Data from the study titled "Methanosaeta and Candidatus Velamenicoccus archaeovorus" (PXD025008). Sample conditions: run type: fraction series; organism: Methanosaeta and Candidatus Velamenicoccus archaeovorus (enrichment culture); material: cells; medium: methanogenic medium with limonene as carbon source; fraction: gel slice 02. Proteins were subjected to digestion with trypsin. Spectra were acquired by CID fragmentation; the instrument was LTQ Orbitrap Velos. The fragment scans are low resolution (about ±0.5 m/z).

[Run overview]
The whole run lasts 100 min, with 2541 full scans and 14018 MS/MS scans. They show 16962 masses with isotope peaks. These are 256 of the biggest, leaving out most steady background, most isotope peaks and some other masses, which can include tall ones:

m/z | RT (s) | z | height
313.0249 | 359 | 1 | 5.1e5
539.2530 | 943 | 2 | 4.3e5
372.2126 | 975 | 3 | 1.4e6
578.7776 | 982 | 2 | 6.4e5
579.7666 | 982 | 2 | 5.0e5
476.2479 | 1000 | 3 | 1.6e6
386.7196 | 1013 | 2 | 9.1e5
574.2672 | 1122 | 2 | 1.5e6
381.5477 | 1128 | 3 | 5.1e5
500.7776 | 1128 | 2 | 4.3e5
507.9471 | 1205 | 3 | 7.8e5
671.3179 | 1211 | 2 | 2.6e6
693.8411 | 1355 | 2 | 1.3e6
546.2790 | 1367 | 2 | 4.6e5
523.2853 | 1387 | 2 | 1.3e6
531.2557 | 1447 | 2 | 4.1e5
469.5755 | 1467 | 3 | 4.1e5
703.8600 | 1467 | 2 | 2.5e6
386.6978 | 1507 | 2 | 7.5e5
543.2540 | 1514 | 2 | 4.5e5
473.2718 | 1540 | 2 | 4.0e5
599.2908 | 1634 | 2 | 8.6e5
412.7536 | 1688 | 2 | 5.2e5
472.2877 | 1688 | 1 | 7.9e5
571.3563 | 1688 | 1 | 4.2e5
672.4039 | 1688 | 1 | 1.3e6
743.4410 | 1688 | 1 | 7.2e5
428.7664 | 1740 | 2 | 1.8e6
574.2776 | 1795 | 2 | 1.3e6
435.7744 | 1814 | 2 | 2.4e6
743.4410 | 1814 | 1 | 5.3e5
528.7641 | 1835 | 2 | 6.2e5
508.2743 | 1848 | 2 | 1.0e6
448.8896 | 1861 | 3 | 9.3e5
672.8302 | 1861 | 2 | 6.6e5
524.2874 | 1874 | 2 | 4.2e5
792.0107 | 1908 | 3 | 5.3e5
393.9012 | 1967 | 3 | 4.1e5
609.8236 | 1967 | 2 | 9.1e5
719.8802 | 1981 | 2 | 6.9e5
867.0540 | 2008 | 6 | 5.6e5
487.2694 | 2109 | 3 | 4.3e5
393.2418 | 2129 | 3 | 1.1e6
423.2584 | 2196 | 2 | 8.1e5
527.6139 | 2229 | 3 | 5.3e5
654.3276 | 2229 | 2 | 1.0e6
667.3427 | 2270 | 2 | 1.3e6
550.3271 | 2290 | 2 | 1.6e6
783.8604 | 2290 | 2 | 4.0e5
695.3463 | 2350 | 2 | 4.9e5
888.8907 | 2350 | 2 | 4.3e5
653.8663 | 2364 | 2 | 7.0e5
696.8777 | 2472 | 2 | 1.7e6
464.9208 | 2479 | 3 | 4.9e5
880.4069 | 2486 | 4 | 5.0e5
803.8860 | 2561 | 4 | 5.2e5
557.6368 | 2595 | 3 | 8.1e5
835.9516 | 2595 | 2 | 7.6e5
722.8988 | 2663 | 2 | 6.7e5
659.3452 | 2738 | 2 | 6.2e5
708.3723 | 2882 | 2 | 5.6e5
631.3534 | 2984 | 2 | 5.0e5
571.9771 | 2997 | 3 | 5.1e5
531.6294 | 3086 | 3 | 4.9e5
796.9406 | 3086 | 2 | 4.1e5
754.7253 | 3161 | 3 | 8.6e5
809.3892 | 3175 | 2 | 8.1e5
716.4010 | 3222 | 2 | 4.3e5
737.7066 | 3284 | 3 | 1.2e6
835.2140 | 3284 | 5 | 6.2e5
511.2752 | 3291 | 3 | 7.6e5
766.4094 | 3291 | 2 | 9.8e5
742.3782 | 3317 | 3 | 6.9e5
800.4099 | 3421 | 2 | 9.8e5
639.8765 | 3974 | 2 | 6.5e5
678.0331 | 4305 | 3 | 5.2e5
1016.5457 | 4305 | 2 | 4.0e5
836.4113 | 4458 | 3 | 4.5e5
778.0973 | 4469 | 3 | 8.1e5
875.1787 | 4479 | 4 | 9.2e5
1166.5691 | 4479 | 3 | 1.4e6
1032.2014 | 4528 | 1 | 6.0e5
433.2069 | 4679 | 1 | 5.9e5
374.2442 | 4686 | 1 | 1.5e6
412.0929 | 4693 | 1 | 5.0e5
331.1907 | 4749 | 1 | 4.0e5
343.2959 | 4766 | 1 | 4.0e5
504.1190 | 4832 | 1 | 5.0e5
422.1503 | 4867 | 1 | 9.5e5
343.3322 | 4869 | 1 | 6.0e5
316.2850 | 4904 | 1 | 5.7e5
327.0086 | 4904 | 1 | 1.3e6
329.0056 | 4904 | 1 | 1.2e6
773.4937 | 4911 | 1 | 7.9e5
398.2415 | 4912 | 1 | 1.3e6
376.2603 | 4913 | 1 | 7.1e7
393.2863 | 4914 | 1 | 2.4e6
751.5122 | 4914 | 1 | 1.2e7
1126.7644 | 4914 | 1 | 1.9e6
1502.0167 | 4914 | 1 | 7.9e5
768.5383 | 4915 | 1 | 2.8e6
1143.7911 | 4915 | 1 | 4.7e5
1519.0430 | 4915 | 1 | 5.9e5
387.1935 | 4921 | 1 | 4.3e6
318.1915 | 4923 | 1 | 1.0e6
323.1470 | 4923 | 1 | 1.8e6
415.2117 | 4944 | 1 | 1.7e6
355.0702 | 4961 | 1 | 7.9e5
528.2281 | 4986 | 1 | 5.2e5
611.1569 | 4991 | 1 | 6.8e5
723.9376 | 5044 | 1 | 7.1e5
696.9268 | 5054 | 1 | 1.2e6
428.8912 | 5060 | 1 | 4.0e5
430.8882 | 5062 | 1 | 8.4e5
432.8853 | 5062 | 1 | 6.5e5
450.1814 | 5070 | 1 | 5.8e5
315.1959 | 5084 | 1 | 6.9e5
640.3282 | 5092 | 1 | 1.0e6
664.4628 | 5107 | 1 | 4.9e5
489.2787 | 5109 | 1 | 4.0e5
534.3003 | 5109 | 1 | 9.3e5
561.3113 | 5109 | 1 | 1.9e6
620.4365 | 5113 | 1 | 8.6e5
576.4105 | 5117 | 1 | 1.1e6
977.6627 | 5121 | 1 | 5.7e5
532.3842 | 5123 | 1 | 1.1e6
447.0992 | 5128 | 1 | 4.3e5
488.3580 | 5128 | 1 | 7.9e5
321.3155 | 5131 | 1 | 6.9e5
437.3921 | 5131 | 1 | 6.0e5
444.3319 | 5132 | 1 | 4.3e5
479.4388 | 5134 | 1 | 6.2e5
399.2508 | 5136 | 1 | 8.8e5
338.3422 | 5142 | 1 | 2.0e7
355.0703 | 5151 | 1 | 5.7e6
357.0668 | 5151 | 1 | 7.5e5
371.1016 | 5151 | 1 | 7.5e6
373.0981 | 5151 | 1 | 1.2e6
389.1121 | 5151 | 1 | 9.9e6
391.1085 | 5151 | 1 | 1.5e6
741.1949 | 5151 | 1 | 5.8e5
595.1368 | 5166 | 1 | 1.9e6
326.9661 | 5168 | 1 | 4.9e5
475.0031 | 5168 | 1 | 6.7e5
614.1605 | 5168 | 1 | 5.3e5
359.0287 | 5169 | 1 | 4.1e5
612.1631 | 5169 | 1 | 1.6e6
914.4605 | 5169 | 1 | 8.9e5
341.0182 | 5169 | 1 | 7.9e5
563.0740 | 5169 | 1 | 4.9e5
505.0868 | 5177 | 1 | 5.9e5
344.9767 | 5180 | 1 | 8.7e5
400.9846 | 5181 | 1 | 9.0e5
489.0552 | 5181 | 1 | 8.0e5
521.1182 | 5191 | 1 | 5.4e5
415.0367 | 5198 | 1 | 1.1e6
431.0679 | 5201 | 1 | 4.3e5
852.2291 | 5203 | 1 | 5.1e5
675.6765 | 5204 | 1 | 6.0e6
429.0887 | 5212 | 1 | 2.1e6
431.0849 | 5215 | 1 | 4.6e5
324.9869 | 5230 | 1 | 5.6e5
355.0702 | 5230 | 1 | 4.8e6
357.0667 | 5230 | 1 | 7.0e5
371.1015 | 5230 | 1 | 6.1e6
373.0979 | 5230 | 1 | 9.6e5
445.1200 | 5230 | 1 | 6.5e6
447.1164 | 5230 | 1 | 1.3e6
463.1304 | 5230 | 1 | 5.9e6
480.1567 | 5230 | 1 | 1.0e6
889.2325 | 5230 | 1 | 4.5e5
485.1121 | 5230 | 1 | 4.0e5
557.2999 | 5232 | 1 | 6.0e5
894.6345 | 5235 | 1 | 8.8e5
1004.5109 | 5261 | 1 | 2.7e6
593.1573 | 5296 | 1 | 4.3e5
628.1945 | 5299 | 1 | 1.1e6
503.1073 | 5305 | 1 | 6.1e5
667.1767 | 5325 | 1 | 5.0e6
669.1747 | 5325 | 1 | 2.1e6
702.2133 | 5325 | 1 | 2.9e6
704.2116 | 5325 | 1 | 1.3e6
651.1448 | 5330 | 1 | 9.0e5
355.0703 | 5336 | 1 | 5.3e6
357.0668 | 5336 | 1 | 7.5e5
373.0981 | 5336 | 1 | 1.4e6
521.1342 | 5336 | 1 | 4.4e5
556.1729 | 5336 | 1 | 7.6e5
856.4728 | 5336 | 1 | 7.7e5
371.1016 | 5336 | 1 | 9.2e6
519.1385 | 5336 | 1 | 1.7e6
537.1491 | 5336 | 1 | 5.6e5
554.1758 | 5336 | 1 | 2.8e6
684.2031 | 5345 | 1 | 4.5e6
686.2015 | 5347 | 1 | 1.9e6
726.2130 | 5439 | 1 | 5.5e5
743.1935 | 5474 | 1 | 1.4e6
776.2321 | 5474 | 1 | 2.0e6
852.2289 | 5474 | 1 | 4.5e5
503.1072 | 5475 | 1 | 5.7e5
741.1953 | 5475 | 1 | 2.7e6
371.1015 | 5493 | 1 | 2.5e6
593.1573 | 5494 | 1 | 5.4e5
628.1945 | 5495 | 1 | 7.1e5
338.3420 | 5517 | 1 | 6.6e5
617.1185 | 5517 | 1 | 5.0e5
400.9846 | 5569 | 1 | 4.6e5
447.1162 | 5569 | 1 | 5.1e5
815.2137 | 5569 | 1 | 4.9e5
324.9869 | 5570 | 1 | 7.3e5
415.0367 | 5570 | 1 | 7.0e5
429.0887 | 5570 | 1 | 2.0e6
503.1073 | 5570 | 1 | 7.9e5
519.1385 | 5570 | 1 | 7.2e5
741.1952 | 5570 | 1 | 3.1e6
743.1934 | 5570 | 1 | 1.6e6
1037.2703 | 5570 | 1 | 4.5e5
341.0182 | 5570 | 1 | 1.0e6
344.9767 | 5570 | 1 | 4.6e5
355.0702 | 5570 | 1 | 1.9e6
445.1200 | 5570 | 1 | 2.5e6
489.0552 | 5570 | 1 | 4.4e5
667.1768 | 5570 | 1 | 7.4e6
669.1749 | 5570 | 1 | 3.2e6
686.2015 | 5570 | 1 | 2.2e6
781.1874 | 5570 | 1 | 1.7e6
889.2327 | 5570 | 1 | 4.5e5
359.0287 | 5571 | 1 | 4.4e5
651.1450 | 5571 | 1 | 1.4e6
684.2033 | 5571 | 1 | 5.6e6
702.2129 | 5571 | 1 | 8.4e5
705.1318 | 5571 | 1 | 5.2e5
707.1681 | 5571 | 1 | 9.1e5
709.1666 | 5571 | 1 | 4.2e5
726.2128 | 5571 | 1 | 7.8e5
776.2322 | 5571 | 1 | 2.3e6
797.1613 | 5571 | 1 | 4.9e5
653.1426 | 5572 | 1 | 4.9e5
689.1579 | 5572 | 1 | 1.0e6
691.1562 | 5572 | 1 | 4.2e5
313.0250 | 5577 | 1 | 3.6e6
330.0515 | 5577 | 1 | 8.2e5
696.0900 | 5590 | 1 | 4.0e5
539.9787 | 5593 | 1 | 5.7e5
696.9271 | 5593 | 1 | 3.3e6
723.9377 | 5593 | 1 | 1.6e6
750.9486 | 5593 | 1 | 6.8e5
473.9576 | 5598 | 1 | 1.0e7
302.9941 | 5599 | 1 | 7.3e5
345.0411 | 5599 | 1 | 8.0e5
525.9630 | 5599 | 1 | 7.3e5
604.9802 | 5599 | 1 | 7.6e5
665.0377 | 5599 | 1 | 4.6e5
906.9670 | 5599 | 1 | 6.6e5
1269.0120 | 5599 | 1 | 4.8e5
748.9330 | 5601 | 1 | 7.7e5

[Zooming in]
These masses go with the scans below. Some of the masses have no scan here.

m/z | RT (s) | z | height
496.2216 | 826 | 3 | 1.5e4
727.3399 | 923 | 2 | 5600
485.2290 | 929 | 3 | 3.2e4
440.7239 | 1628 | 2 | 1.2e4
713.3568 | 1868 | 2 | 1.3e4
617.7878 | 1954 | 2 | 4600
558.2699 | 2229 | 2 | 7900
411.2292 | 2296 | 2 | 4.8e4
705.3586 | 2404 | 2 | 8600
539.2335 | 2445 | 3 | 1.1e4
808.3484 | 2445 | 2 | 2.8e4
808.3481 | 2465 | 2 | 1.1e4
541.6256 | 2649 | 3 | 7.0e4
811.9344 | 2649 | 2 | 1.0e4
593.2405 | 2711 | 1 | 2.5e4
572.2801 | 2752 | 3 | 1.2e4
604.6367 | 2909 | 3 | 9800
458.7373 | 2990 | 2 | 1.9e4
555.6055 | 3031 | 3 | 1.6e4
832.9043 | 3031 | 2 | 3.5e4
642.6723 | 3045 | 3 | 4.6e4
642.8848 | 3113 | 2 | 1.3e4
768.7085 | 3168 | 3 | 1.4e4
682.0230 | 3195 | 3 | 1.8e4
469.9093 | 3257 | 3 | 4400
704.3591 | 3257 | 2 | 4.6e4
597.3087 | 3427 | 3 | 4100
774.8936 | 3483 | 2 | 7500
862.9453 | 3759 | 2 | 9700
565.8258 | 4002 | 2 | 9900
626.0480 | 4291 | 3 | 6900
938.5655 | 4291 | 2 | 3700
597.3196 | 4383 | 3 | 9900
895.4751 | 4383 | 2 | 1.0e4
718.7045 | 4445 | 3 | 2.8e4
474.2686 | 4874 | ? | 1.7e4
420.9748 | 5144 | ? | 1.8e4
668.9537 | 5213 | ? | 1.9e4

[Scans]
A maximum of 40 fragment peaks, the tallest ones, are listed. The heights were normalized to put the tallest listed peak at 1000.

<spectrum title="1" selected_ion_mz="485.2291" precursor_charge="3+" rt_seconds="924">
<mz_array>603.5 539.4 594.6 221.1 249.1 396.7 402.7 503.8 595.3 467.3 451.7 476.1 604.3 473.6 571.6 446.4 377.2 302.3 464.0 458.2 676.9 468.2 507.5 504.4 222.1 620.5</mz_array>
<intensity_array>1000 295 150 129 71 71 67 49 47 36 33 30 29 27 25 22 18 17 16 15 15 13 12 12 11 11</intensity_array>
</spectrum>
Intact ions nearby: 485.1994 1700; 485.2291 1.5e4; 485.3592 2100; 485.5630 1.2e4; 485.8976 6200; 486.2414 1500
Ion assignments: 603.5: y_11++ | 539.4: y_10++ | 594.6: y_11-H2O++ or y_11-NH3++ | 221.1: a_2 | 249.1: b_2 | 402.7: y_11+++ | 503.8: y_9++ | 451.7: y_12+++ | 446.4: y_8++
Call: TFQADEM(ox)AGSKPR
ID confidence: very likely
Other possibilities: -

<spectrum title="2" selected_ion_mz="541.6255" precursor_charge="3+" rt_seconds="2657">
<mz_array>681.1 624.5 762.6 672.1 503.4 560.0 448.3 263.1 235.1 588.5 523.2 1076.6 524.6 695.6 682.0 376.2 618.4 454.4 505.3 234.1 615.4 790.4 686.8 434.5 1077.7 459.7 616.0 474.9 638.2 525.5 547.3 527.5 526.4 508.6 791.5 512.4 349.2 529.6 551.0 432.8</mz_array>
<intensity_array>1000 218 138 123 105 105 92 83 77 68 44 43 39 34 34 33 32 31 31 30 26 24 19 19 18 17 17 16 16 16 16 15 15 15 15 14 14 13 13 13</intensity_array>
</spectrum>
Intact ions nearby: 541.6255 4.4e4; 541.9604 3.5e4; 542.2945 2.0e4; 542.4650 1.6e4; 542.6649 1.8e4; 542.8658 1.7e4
Ion assignments: 681.1: y_13++ | 624.5: y_12++ | 762.6: y_14++ | 672.1: y_13-H2O++ | 503.4: y_10++ or b_9++ | 560.0: y_11++ | 448.3: y_4 | 263.1: b_2 | 235.1: a_2 | 588.5: b_11++ | 1076.6: b_10 | 695.6: b_13++ | 376.2: b_3 | 454.4: y_13+++ | 505.3: b_4 | 234.1: y_2 | 615.4: y_12-H2O++ | 790.4: y_8 | 1077.7: b_10 M+1 | 791.5: y_8 M+1
Call: VYLELSKDGAVVDSK
ID confidence: near certain
Other possibilities: -

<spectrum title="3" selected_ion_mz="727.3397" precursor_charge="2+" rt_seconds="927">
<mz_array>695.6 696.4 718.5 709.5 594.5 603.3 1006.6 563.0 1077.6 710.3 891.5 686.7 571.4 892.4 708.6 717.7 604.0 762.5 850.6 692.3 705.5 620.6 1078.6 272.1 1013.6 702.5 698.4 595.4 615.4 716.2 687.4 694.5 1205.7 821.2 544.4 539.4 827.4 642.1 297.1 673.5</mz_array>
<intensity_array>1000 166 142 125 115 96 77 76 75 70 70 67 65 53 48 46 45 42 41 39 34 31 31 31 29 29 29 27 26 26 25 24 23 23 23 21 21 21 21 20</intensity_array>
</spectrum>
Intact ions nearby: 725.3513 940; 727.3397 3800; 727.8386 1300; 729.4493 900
Ion assignments: 718.5: precursor-H2O++ | 594.5: y_11-H2O++ | 603.3: y_11++ | 1006.6: y_9 | 1077.6: y_10 | 891.5: y_8 | 762.5: y_7 | 692.3: b_6 | 1078.6: y_10 M+1 | 615.4: y_6 | 1205.7: y_11 | 544.4: y_5 | 539.4: y_10++
Call: TFQADEM(ox)AGSKPR
ID confidence: near certain
Other possibilities: -

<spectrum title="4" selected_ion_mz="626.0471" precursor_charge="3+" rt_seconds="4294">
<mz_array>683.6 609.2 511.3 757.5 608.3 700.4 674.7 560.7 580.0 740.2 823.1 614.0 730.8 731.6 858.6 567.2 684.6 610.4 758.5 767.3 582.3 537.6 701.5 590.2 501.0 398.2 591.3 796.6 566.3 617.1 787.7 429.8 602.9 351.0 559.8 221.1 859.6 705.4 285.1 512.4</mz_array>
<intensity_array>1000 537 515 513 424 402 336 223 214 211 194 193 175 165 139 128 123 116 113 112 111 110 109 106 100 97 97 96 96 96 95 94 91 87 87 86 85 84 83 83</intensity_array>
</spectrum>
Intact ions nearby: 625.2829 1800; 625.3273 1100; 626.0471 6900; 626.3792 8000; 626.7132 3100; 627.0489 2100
Ion assignments: 683.6: y_13++ | 511.3: b_5 | 757.5: y_7 | 608.3: b_6 | 700.4: y_6 | 560.7: b_11++ | 580.0: b_12-H2O++ | 740.2: y_14++ | 823.1: y_16-H2O++ | 858.6: y_8 | 758.5: y_7 M+1 | 701.5: y_6 M+1 | 501.0: b_10-H2O++ | 398.2: b_4 | 796.6: y_15++ | 429.8: y_8++ | 859.6: y_8 M+1 | 705.4: b_7 | 285.1: b_3 | 512.4: b_5 M+1
Call: VNAIIPPLSLTGPTLTIR
ID confidence: very likely
Other possibilities: -

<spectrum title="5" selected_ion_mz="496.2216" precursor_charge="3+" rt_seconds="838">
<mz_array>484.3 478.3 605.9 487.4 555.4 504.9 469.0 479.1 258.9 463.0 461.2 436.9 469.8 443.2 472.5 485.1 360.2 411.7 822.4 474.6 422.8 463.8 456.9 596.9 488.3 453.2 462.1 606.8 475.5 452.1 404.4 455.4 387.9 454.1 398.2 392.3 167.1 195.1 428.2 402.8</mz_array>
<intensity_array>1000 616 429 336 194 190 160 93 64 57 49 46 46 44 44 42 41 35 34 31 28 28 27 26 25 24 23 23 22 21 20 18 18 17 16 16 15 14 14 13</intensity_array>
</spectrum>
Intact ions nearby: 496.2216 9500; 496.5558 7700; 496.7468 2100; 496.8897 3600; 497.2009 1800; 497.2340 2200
Ion assignments: 478.3: b_8++ | 605.9: y_10++ | 555.4: y_9++ | 504.9: y_8++ | 469.0: b_8-H2O++ | 360.2: b_3-H2O
Call: EM(ox)TTSM(ox)LEDNKR
ID confidence: very likely
Other possibilities: -

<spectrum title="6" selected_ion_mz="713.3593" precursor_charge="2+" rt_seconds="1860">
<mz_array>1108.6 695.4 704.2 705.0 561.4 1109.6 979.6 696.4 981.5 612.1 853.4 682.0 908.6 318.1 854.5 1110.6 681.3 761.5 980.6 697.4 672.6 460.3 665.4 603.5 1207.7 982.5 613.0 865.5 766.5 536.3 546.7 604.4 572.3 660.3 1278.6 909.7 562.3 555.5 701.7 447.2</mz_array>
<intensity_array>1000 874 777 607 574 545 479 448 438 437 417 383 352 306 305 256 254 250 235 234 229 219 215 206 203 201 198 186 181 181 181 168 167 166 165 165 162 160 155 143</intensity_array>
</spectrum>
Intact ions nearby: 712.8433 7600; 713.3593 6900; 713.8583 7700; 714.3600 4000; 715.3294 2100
Ion assignments: 1108.6: y_10 | 704.2: precursor-H2O++ | 561.4: y_5 | 1109.6: y_10 M+1 | 979.6: y_9 | 908.6: y_8 | 318.1: b_3 | 761.5: y_7 | 980.6: y_9 M+1 | 460.3: y_4 | 665.4: b_6 | 1207.7: y_11 | 865.5: b_8 | 766.5: b_7 | 660.3: y_6 | 1278.6: y_12 | 909.7: y_8 M+1 | 562.3: y_5 M+1 | 447.2: b_4
Call: M(ox)AVEAM(ox)TVTTAIR
ID confidence: near certain
Other possibilities: -

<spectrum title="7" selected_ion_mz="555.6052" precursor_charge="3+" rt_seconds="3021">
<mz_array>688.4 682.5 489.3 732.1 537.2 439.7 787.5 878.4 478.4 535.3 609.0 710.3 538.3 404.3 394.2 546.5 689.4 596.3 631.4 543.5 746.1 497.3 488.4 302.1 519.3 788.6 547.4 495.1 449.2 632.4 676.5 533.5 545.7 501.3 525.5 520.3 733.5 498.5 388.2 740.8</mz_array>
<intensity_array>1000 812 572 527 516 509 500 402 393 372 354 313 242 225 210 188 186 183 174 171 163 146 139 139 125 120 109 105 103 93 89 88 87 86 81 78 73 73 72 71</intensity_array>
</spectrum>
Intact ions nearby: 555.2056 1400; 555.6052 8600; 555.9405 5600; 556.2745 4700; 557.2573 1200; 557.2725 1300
Ion assignments: 688.4: y_6 | 682.5: y_12++ | 489.3: b_9++ | 732.1: y_13++ | 439.7: b_8++ | 787.5: y_7 | 878.4: b_8 | 478.4: y_9++ | 535.3: y_10++ | 609.0: y_11++ | 710.3: b_6 | 404.3: b_7++ | 394.2: y_7++ | 689.4: y_6 M+1 | 596.3: b_5 | 631.4: y_5 | 746.1: b_14++ | 302.1: b_3 | 788.6: y_7 M+1 | 449.2: b_4 | 632.4: y_5 M+1 | 388.2: y_3
Call: SDVFFNPAVGDQNVR
ID confidence: near certain
Other possibilities: -

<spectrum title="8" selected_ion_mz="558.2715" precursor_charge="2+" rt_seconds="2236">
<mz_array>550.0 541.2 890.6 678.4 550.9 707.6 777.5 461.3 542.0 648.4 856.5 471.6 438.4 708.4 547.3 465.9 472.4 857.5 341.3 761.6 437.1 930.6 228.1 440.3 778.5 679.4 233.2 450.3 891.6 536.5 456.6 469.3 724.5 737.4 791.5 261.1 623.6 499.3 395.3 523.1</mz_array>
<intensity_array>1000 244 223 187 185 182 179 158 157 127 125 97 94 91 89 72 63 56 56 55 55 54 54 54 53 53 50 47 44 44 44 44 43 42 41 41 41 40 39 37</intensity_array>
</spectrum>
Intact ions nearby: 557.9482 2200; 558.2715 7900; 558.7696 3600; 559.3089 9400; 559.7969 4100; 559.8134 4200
Ion assignments: 648.4: y_5-NH3 | 437.1: y_3
Call: GETYDIYVR
ID confidence: likely
Other possibilities: -

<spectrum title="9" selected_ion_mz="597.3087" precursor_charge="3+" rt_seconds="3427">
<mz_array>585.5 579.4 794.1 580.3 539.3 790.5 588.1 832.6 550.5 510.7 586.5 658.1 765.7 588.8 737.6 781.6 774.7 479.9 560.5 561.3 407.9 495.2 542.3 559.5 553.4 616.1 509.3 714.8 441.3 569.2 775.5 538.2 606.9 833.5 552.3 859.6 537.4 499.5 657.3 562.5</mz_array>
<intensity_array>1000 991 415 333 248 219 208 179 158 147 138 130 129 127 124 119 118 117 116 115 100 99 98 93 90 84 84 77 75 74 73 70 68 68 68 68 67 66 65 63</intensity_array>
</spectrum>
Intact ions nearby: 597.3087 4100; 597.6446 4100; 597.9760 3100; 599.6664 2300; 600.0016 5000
Ion assignments: 794.1: b_16++ | 832.6: y_9 | 737.6: b_15++ | 774.7: y_16++ | 479.9: b_9++ | 560.5: y_6 | 542.3: b_5-H2O or y_6-H2O | 559.5: y_12++ | 616.1: y_13++ or b_12++ | 833.5: y_9 M+1 | 859.6: b_8 | 499.5: b_10-H2O++
Call: EITDTLDAVGNTTAAIGK
ID confidence: very likely
Other possibilities: -

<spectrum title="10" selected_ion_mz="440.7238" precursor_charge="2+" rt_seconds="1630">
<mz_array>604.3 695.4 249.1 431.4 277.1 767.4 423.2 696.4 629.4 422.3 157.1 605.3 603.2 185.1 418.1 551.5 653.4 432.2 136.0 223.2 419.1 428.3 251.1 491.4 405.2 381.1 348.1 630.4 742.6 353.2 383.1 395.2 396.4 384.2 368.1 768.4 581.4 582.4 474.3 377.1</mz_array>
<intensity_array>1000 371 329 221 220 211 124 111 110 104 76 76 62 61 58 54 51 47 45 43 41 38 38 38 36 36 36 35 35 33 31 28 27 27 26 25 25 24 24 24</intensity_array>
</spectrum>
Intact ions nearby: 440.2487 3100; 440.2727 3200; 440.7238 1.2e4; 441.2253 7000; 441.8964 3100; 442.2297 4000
Ion assignments: no assignments
Call: no confident match

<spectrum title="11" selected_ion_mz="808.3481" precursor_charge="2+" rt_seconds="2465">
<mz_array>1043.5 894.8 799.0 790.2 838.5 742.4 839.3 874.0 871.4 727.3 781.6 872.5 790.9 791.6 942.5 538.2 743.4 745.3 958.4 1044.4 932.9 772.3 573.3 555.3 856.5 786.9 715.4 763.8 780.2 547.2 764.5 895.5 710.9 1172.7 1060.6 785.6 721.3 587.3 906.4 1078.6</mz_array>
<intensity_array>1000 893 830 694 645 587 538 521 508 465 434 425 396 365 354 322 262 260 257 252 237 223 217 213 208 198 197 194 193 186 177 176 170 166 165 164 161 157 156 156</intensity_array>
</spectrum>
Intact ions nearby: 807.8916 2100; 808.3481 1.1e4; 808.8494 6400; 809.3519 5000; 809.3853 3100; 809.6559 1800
Ion assignments: 1043.5: y_9 | 799.0: precursor-H2O++ | 742.4: y_6 | 871.4: y_7 | 727.3: b_8-H2O | 942.5: y_8 | 538.2: y_4 | 743.4: y_6 M+1 | 745.3: b_8 | 1044.4: y_9 M+1 | 573.3: b_6 | 555.3: b_6-H2O | 1078.6: b_11
Call: GGEDTITAEGFTM(ox)DR
ID confidence: very likely
Other possibilities: -

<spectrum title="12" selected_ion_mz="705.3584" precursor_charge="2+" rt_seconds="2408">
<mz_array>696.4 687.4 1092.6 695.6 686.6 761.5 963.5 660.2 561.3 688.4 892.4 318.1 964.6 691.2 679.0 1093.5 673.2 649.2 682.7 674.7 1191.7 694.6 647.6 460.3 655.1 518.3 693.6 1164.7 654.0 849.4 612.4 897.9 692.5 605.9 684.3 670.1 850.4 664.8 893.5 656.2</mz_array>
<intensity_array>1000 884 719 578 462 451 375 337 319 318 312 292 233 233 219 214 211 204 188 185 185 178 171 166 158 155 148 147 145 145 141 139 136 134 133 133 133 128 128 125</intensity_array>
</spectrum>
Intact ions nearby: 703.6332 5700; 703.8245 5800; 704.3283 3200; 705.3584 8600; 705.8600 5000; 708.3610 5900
Compared with scan 6, this peptide measures about 16.00 Da lighter. Shared peaks include scan 6's b_3, y_4, y_5, y_6 and y_7. Moved by the same mass: that scan's b_6 to 649.2, b_8 to 849.4, y_8 to 892.4, y_9 to 963.5, y_10 to 1092.6.
Ion assignments: 696.4: precursor-H2O++ | 1092.6: y_10 | 761.5: y_7 | 963.5: y_9 | 660.2: y_6 | 561.3: y_5 | 892.4: y_8 | 318.1: b_3 | 964.6: y_9 M+1 | 1093.5: y_10 M+1 | 649.2: b_6 | 1191.7: y_11 | 460.3: y_4 | 518.3: b_5 | 849.4: b_8 | 893.5: y_8 M+1
Call: M(ox)AVEAMTVTTAIR
ID confidence: near certain
Other possibilities: -

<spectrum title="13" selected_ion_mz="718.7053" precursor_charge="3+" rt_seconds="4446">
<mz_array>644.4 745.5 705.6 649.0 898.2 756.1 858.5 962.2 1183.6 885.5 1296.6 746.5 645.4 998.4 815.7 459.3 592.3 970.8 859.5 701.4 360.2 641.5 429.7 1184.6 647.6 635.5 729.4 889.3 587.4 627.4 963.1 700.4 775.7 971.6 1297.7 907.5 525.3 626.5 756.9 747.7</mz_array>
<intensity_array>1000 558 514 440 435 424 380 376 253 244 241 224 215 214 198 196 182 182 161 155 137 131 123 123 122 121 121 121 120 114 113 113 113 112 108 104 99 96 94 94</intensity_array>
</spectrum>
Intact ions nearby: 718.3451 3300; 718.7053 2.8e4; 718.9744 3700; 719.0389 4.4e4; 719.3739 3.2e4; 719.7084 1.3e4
Ion assignments: 644.4: y_6 | 745.5: y_7 | 705.6: b_14++ | 649.0: b_13++ | 898.2: b_18++ | 756.1: b_15++ | 858.5: y_8 | 962.2: b_19++ | 1183.6: b_12 | 885.5: b_8 | 1296.6: b_13 | 746.5: y_7 M+1 | 645.4: y_6 M+1 | 998.4: b_9 | 815.7: y_17++ | 459.3: y_4 | 592.3: b_12++ | 970.8: y_19++ | 859.5: y_8 M+1 | 701.4: a_6 | 360.2: y_3 | 429.7: y_8++ | 1184.6: b_12 M+1 | 635.5: y_13++ | 729.4: b_6 | 889.3: y_18++ or b_18-H2O++ | 587.4: y_5 | 627.4: y_6-NH3 | 775.7: b_16-H2O++ | 971.6: y_9 | 1297.7: b_13 M+1 | 525.3: b_4 | 626.5: y_13-H2O++ or y_6-H2O
Call: DVYM(ox)GFGVLGGAIITGQVQGR
ID confidence: near certain
Other possibilities: -

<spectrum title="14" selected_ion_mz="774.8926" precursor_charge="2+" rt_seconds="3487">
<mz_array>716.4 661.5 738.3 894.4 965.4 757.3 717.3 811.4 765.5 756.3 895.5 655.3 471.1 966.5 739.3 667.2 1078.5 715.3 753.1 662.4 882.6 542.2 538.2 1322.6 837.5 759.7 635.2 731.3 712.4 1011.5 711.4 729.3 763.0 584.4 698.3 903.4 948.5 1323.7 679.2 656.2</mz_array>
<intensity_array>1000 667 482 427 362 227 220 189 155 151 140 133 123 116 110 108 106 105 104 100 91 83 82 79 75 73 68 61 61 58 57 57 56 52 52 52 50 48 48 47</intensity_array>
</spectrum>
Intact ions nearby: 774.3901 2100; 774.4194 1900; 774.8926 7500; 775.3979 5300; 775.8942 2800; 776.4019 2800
Ion assignments: 661.5: y_12++ | 738.3: y_6 | 894.4: y_8 | 965.4: y_9 | 811.4: b_8 | 895.5: y_8 M+1 | 655.3: b_6 | 471.1: b_4 | 966.5: y_9 M+1 | 739.3: y_6 M+1 | 667.2: y_5 | 1078.5: y_10 | 538.2: y_4 | 1322.6: y_12 | 837.5: y_7 | 712.4: b_7 | 1011.5: b_10 | 584.4: b_5 | 948.5: y_9-NH3 | 1323.7: y_12 M+1 | 656.2: b_6 M+1
Call: IIDEIAGVAEFDEK
ID confidence: near certain
Other possibilities: -

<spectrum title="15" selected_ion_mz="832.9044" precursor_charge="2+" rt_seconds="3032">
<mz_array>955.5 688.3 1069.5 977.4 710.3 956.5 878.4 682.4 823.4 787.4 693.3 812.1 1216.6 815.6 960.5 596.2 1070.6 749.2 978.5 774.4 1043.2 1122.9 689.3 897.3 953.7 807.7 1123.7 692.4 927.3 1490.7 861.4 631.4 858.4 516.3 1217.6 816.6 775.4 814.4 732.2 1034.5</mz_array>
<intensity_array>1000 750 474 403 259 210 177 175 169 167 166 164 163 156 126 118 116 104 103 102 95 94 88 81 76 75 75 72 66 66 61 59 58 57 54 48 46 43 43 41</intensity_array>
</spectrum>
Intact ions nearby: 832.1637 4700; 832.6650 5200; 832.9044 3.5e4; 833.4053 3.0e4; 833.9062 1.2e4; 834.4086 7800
Same neutral mass as scan 7, at another charge and at about the same time. Shared peaks include that scan's b_5, b_6, b_8, y_5, y_6 and y_7.
Ion assignments: 955.5: y_9 | 688.3: y_6 | 1069.5: y_10 | 977.4: b_9 | 710.3: b_6 | 956.5: y_9 M+1 | 878.4: b_8 | 682.4: y_12++ or a_6 | 787.4: y_7 | 693.3: b_6-NH3 | 1216.6: y_11 | 960.5: b_9-NH3 | 596.2: b_5 | 1070.6: y_10 M+1 | 978.5: b_9 M+1 | 689.3: y_6 M+1 | 692.4: b_6-H2O | 1490.7: b_14 | 861.4: b_8-NH3 | 631.4: y_5 | 858.4: y_8 | 516.3: y_4 | 1217.6: y_11 M+1 | 1034.5: b_10
Call: SDVFFNPAVGDQNVR
ID confidence: near certain
Other possibilities: -

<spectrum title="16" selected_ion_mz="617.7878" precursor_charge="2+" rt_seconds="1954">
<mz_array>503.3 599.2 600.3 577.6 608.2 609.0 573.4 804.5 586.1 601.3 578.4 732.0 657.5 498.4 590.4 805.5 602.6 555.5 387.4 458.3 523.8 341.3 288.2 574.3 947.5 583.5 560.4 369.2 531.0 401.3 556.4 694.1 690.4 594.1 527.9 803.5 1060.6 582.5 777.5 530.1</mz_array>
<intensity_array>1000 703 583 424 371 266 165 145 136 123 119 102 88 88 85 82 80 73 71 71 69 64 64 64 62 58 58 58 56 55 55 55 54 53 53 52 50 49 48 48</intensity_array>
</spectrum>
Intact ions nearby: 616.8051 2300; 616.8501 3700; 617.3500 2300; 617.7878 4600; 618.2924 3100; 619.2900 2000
Ion assignments: 804.5: y_7 | 586.1: y_5 | 657.5: y_6 | 805.5: y_7 M+1 | 387.4: y_3 | 458.3: y_4 | 288.2: y_2 | 947.5: b_9 | 369.2: y_3-H2O | 1060.6: b_10 | 777.5: b_7
Call: DDEAM(ox)AQAVLR
ID confidence: very likely
Other possibilities: -

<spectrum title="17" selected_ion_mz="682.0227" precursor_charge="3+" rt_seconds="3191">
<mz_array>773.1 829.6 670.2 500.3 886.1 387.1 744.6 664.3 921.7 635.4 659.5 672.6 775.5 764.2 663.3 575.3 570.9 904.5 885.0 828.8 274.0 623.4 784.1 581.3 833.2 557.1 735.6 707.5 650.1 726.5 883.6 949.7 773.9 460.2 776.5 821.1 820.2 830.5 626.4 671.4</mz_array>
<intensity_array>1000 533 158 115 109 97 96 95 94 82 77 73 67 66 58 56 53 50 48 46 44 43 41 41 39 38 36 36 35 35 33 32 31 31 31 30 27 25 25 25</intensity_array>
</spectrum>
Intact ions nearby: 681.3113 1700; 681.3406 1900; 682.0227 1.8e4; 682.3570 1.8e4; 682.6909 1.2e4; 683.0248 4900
Ion assignments: 773.1: y_14++ | 829.6: y_15++ | 500.3: b_5 | 886.1: y_16++ | 387.1: b_4 | 744.6: y_13++ | 921.7: y_17++ | 635.4: b_12++ | 659.5: y_11++ | 775.5: y_7 | 575.3: y_5 | 570.9: b_11++ | 904.5: y_8 | 885.0: b_17++ | 274.0: b_3 | 581.3: y_10++ | 883.6: b_9 | 949.7: b_18++ | 460.2: y_4 | 776.5: y_7 M+1
Call: SDALIGLGRQEESLDAIEK
ID confidence: near certain
Other possibilities: -

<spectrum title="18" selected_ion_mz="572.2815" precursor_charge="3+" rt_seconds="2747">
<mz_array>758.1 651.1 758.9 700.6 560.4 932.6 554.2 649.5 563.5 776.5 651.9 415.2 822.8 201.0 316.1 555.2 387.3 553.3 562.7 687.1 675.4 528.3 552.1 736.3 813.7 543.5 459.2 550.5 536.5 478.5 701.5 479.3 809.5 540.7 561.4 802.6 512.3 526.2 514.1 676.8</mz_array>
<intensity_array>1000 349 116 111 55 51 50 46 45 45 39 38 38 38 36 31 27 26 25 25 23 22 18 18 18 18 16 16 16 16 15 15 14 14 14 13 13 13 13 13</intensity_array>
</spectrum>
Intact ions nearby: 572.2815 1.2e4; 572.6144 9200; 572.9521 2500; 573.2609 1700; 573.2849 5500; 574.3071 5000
Ion assignments: 758.1: y_13++ | 651.1: y_11++ | 700.6: y_12++ | 415.2: b_4 | 201.0: b_2 | 316.1: b_3 | 387.3: a_4
Call: AEDVYGYTRDELVGK
ID confidence: very likely
Other possibilities: -

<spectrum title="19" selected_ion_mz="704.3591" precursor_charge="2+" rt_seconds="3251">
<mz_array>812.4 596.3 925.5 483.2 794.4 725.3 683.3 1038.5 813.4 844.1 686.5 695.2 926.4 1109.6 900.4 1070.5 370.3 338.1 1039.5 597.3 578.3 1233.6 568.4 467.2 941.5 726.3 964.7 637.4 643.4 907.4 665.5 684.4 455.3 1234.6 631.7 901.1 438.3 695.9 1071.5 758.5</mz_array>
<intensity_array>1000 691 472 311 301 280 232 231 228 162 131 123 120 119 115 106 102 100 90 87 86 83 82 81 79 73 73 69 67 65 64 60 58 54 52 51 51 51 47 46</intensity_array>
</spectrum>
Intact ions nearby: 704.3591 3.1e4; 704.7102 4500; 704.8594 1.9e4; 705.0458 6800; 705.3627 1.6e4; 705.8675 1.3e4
Ion assignments: 812.4: y_6 | 596.3: b_7 or y_4 | 925.5: y_7 | 483.2: b_6 | 794.4: b_9-H2O | 725.3: y_5 | 683.3: b_8 | 1038.5: y_8 | 813.4: y_6 M+1 | 695.2: precursor-H2O++ | 926.4: y_7 M+1 | 1109.6: y_9 | 1070.5: b_11 | 370.3: b_5 | 338.1: y_2 | 1039.5: y_8 M+1 | 578.3: b_7-H2O | 1233.6: b_12 | 568.4: a_7 | 467.2: y_3 | 941.5: b_10 | 726.3: y_5 M+1 | 907.4: y_7-H2O | 665.5: b_8-H2O | 684.4: b_8 M+1 | 455.3: a_6 | 1234.6: b_12 M+1 | 1071.5: b_11 M+1
Call: GGALALLSEEEYR
ID confidence: near certain
Other possibilities: -

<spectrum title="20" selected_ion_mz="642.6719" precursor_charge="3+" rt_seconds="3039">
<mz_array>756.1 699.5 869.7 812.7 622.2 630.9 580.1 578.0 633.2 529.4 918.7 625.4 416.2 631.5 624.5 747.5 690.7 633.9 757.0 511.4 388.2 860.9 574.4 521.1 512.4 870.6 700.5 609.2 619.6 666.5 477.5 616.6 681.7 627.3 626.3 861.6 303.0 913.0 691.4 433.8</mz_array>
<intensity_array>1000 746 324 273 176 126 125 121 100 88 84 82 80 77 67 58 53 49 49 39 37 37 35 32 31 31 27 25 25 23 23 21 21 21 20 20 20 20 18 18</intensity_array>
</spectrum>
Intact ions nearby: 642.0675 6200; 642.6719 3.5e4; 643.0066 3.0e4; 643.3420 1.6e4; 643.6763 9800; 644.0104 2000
Ion assignments: 756.1: y_14++ | 699.5: y_13++ or b_13++ | 869.7: y_16++ | 812.7: y_15++ | 630.9: b_12++ | 580.1: y_16+++ | 578.0: y_11++ | 529.4: y_5 or b_5 | 625.4: b_6-H2O | 416.2: b_4 | 521.1: y_10++ | 666.5: y_6 | 477.5: y_9++
Call: TSNLLNENSSSLHGLLAR
ID confidence: near certain
Other possibilities: -

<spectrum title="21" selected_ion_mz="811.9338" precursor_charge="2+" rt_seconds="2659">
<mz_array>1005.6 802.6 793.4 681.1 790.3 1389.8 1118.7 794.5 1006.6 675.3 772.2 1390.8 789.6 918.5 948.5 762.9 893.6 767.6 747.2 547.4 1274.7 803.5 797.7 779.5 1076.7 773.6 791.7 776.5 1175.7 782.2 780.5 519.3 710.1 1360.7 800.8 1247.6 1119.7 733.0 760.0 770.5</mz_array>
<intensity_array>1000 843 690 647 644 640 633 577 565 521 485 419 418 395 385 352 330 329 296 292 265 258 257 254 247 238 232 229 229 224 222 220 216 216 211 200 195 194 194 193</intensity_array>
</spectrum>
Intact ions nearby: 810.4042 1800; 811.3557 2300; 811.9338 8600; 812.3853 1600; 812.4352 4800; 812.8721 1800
The same neutral mass as scan 2, in a different charge state and at about the same time. Shared peaks include scan 2's b_10, y_8 and y_13++.
Ion assignments: 1005.6: y_10 or b_9 | 802.6: precursor-H2O++ | 681.1: y_13++ | 790.3: y_8 | 1389.8: b_13 | 1118.7: y_11 | 675.3: y_7 | 1390.8: b_13 M+1 | 918.5: y_9 | 948.5: b_8 | 547.4: y_5 | 1274.7: b_12 | 1076.7: b_10 | 1175.7: b_11 | 1360.7: y_13 | 1247.6: y_12 | 1119.7: y_11 M+1
Call: VYLELSKDGAVVDSK
ID confidence: near certain
Other possibilities: -

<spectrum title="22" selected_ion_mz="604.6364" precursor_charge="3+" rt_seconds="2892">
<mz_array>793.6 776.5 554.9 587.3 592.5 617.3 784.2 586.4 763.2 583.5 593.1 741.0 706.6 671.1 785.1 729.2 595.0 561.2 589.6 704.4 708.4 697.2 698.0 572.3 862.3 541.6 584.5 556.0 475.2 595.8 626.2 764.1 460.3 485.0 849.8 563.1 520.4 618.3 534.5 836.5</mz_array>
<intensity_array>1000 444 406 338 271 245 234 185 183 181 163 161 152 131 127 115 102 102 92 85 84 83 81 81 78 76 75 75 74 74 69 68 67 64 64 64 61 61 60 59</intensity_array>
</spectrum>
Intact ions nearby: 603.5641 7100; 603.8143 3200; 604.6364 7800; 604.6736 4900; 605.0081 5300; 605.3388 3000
Ion assignments: 554.9: y_9++ | 587.3: b_6-H2O | 763.2: b_14++ | 741.0: y_13++ | 561.2: y_15+++ | 704.4: b_7 | 697.2: y_12++ | 572.3: y_4
Call: MVTSGEVPPNPMFHLR
ID confidence: very likely
Other possibilities: -

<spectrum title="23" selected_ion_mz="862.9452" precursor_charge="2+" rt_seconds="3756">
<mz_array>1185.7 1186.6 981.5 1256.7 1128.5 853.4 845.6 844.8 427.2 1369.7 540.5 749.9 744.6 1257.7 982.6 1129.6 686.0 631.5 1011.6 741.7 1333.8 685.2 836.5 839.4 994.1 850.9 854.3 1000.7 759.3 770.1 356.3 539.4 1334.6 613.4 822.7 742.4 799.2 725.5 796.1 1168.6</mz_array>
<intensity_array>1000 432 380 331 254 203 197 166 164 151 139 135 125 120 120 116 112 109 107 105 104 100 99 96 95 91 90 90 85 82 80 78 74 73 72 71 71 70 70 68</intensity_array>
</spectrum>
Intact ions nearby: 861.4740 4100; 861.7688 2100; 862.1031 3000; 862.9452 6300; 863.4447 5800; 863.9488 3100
Ion assignments: 1185.7: y_11 | 981.5: y_9 | 1256.7: y_12 | 1128.5: y_10 | 853.4: y_8 | 427.2: y_8++ | 1369.7: y_13 | 540.5: b_5 | 749.9: y_14++ | 744.6: b_7 | 1257.7: y_12 M+1 | 1129.6: y_10 M+1 | 1333.8: b_12 | 836.5: y_8-NH3 | 1000.7: b_9 | 356.3: b_3 | 539.4: y_5 | 1334.6: b_12 M+1 | 725.5: y_7
Call: ILELAGFQQDAFSSAK
ID confidence: near certain
Other possibilities: -

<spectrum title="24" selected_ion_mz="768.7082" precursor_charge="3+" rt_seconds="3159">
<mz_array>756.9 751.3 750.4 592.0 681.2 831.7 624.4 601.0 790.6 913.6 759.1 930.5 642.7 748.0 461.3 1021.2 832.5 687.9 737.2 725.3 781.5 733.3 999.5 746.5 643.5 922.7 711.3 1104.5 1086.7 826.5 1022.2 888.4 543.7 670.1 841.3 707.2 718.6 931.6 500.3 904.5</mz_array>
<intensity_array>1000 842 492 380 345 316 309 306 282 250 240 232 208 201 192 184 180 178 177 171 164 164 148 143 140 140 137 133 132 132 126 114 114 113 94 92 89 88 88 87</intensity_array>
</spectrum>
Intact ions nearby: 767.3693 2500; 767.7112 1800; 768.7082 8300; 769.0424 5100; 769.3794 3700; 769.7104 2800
Ion assignments: 624.4: y_5 | 601.0: y_10++ | 790.6: b_14++ | 930.5: b_8 | 461.3: y_4 or b_4 | 687.9: y_12++ | 725.3: y_6 | 781.5: b_14-H2O++ | 999.5: b_9-H2O or b_18-H2O++ | 922.7: y_16++ or b_16++ | 1104.5: b_10 | 826.5: y_7 | 841.3: b_15++ | 931.6: b_8 M+1
Call: YPLSQELVSSPYNTTYATNR
ID confidence: very likely
Other possibilities: -

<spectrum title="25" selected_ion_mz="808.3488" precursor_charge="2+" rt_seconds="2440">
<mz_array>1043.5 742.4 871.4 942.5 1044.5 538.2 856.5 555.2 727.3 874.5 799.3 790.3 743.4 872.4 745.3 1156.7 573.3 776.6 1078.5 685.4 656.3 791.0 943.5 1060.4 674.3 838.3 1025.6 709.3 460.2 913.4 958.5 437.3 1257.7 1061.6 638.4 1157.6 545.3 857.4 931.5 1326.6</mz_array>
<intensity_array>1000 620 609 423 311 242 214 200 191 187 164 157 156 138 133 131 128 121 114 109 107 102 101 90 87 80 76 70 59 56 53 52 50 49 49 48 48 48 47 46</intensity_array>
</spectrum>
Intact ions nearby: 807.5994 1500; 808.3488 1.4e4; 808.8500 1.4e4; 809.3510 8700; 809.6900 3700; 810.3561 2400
The same precursor as scan 11 and at about the same time. The peaks in common include scan 11's b_6, b_8, b_11, y_4, y_6, y_7, y_8 and y_9.
Ion assignments: 1043.5: y_9 | 742.4: y_6 | 871.4: y_7 | 942.5: y_8 | 1044.5: y_9 M+1 | 538.2: y_4 | 856.5: b_9-H2O | 555.2: b_6-H2O | 727.3: b_8-H2O | 874.5: b_9 | 799.3: precursor-H2O++ | 743.4: y_6 M+1 | 872.4: y_7 M+1 | 745.3: b_8 | 1156.7: y_10 | 573.3: b_6 | 1078.5: b_11 | 685.4: y_5 | 656.3: b_7-H2O | 943.5: y_8 M+1 | 1060.4: b_11-H2O | 674.3: b_7 | 1025.6: y_9-H2O | 460.2: b_5 | 913.4: b_10-H2O | 437.3: y_3 | 1257.7: y_11 | 1061.6: b_11-H2O M+1 | 1157.6: y_10 M+1 | 545.3: a_6 | 931.5: b_10 | 1326.6: b_13
Call: GGEDTITAEGFTM(ox)DR
ID confidence: near certain
Other possibilities: -

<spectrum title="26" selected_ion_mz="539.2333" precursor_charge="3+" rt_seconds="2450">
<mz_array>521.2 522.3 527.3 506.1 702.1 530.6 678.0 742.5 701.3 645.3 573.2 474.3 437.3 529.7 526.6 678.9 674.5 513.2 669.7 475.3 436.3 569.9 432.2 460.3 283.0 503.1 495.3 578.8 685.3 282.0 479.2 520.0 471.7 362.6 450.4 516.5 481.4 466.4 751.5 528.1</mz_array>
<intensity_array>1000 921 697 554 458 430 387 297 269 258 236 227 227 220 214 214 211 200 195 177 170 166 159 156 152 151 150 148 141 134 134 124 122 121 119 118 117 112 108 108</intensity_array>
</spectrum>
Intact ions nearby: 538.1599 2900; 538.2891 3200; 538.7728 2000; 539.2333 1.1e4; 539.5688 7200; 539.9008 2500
The same neutral mass as scan 25, at another charge and at about the same time. Recurring here: that scan's b_5, b_7, y_3, y_5 and y_6.
Ion assignments: 678.0: y_12-H2O++ | 742.5: y_6 | 437.3: y_3 | 674.5: b_7 | 436.3: y_7++ | 460.3: b_5 | 578.8: y_10++ | 685.3: y_5 | 471.7: y_8++ | 466.4: b_10++ | 751.5: y_13++
Call: GGEDTITAEGFTM(ox)DR
ID confidence: near certain
Other possibilities: -

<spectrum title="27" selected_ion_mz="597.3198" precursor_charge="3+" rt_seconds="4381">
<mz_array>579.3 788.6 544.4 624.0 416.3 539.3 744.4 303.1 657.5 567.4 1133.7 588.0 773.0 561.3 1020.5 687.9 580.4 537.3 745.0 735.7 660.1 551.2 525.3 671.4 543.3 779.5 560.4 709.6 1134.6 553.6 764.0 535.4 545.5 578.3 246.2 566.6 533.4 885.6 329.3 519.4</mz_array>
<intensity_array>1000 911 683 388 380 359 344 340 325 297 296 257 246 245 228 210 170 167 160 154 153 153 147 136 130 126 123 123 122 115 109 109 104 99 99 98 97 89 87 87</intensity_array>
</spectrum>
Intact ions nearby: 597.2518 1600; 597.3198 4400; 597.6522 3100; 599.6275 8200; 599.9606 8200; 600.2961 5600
Ion assignments: 788.6: y_15++ | 544.4: y_5 | 624.0: b_12++ | 416.3: y_4 | 744.4: b_14++ | 303.1: y_3 | 657.5: y_6 | 567.4: b_11++ | 1133.7: b_11 | 773.0: b_15++ | 1020.5: b_10 | 687.9: b_13++ | 660.1: y_12++ | 525.3: b_6-H2O | 671.4: b_7 | 543.3: b_6 | 779.5: y_15-H2O++ | 560.4: y_10++ | 709.6: y_13++ | 1134.6: b_11 M+1 | 764.0: b_15-H2O++ | 545.5: y_5 M+1 | 246.2: y_2 | 885.6: y_8 | 329.3: y_6++
Call: DVGTVAQYADILQIGAR
ID confidence: near certain
Other possibilities: -

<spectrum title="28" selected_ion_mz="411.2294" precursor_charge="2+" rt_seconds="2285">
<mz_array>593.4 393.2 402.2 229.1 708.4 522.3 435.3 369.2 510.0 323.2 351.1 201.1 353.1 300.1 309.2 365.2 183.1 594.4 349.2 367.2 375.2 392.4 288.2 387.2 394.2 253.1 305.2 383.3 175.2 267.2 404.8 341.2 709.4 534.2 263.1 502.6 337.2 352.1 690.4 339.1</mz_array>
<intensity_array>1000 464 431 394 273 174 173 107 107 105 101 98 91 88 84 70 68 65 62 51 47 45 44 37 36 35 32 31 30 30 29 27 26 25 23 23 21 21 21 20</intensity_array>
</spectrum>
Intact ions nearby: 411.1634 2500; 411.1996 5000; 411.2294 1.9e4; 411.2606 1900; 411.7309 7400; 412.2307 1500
Ion assignments: 593.4: y_5 | 402.2: precursor-H2O++ | 229.1: b_2 | 708.4: y_6 | 522.3: y_4 | 435.3: y_3 | 369.2: b_4-H2O | 201.1: a_2 | 300.1: b_3 | 594.4: y_5 M+1 | 288.2: y_2 | 387.2: b_4 | 175.2: y_1 | 709.4: y_6 M+1 | 534.2: b_5 | 690.4: y_6-H2O
Call: IDASFIR
ID confidence: near certain
Other possibilities: -

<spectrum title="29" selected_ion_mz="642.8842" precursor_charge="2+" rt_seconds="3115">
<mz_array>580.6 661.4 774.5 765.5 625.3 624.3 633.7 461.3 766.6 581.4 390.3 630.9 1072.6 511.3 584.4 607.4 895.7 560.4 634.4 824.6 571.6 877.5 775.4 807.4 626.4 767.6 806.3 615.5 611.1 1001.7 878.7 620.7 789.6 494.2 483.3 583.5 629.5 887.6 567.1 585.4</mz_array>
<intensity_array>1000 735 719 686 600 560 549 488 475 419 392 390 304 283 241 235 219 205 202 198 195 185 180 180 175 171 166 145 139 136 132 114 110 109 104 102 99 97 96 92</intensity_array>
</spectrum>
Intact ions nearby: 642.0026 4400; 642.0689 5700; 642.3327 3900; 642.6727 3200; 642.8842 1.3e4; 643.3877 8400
Ion assignments: 661.4: y_7 | 774.5: y_8 | 624.3: b_6 | 633.7: precursor-H2O++ | 461.3: y_5 | 390.3: y_4 | 1072.6: y_11 | 511.3: b_5 | 607.4: b_6-NH3 | 895.7: b_9 | 560.4: y_6 | 824.6: b_8 | 877.5: b_9-H2O | 775.4: y_8 M+1 | 1001.7: y_10 | 878.7: b_9-H2O M+1 | 483.3: a_5 | 887.6: y_9
Call: LVANLLTVAGASR
ID confidence: near certain
Other possibilities: -

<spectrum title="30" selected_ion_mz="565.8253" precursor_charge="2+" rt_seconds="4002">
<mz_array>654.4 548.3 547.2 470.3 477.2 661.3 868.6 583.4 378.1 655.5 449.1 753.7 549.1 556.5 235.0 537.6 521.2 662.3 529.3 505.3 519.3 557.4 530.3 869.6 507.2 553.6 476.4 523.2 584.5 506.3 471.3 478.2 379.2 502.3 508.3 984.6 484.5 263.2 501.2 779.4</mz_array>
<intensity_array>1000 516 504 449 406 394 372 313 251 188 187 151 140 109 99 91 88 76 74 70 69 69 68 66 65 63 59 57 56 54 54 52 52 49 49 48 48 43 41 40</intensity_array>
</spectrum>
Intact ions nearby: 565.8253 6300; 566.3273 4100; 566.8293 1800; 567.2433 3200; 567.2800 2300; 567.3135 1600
Ion assignments: 654.4: y_6 | 548.3: b_5 | 470.3: y_4 | 477.2: b_4 | 661.3: b_6 | 868.6: y_8 | 583.4: y_5 | 378.1: b_3 | 655.5: y_6 M+1 | 449.1: a_4 | 753.7: y_7 | 549.1: b_5 M+1 | 556.5: precursor-H2O++ | 235.0: a_2 | 662.3: b_6 M+1 | 869.6: y_8 M+1 | 584.5: y_5 M+1 | 471.3: y_4 M+1 | 478.2: b_4 M+1 | 379.2: b_3 M+1 | 984.6: b_9 | 263.2: b_2
Call: DFDVAIPIIK
ID confidence: near certain
Other possibilities: -

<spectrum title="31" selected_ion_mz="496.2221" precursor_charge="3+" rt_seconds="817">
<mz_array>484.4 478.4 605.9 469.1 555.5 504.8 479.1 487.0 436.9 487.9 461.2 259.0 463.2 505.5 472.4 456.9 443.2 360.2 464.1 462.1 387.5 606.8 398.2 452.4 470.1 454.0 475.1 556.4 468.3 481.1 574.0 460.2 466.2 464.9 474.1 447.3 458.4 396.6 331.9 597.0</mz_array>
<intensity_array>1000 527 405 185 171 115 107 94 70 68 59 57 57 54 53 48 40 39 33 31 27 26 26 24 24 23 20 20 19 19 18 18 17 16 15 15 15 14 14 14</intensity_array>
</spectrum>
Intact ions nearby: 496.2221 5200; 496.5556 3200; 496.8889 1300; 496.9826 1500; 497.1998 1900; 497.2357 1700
Same precursor as scan 5 and at about the same time. Shared peaks include that scan's b_8++, y_8++, y_9++ and y_10++.
Ion assignments: 478.4: b_8++ | 605.9: y_10++ | 469.1: b_8-H2O++ | 555.5: y_9++ | 504.8: y_8++ | 479.1: b_4 | 360.2: b_3-H2O
Call: EM(ox)TTSM(ox)LEDNKR
ID confidence: very likely
Other possibilities: -

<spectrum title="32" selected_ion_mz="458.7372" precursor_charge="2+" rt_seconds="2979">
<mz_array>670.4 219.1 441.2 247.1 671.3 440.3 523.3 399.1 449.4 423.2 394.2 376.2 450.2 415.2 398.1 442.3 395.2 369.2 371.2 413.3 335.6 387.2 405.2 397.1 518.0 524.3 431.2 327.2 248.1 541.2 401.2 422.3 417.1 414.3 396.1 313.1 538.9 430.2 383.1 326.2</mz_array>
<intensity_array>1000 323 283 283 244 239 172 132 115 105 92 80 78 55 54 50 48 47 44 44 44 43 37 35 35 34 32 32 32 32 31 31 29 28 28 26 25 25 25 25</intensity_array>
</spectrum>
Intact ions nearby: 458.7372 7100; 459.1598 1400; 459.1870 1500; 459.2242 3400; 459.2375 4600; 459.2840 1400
Ion assignments: 670.4: y_5 | 219.1: a_2 | 247.1: b_2 | 671.3: y_5 M+1 | 523.3: y_4 | 394.2: b_3 | 524.3: y_4 M+1 | 541.2: b_4
Call: FVFFSNR
ID confidence: very likely
Other possibilities: -

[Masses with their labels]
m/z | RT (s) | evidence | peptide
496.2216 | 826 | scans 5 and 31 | EM(ox)TTSM(ox)LEDNKR
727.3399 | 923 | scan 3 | TFQADEM(ox)AGSKPR
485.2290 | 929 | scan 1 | TFQADEM(ox)AGSKPR
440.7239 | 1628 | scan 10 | unknown
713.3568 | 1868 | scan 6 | M(ox)AVEAM(ox)TVTTAIR
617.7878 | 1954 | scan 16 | DDEAM(ox)AQAVLR
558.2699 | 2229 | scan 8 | GETYDIYVR (uncertain)
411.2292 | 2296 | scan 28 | IDASFIR
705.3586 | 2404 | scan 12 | M(ox)AVEAMTVTTAIR
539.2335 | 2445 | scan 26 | GGEDTITAEGFTM(ox)DR
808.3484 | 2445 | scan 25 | GGEDTITAEGFTM(ox)DR
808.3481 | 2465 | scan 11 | GGEDTITAEGFTM(ox)DR
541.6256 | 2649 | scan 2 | VYLELSKDGAVVDSK
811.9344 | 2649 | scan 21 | VYLELSKDGAVVDSK
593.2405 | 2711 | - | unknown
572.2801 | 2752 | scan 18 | AEDVYGYTRDELVGK
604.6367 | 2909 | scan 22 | MVTSGEVPPNPMFHLR
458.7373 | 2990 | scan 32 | FVFFSNR
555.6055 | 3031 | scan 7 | SDVFFNPAVGDQNVR
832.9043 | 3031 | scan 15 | SDVFFNPAVGDQNVR
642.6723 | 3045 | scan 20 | TSNLLNENSSSLHGLLAR
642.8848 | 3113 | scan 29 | LVANLLTVAGASR
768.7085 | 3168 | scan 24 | YPLSQELVSSPYNTTYATNR
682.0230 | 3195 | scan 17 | SDALIGLGRQEESLDAIEK
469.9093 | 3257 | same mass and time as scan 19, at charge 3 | GGALALLSEEEYR
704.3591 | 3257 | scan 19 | GGALALLSEEEYR
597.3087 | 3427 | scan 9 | EITDTLDAVGNTTAAIGK
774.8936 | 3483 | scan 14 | IIDEIAGVAEFDEK
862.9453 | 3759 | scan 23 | ILELAGFQQDAFSSAK
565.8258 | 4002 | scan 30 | DFDVAIPIIK
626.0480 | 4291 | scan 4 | VNAIIPPLSLTGPTLTIR
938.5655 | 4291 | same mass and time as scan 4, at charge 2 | VNAIIPPLSLTGPTLTIR
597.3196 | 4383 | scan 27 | DVGTVAQYADILQIGAR
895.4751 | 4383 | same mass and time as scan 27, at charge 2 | DVGTVAQYADILQIGAR
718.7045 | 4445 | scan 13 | DVYM(ox)GFGVLGGAIITGQVQGR
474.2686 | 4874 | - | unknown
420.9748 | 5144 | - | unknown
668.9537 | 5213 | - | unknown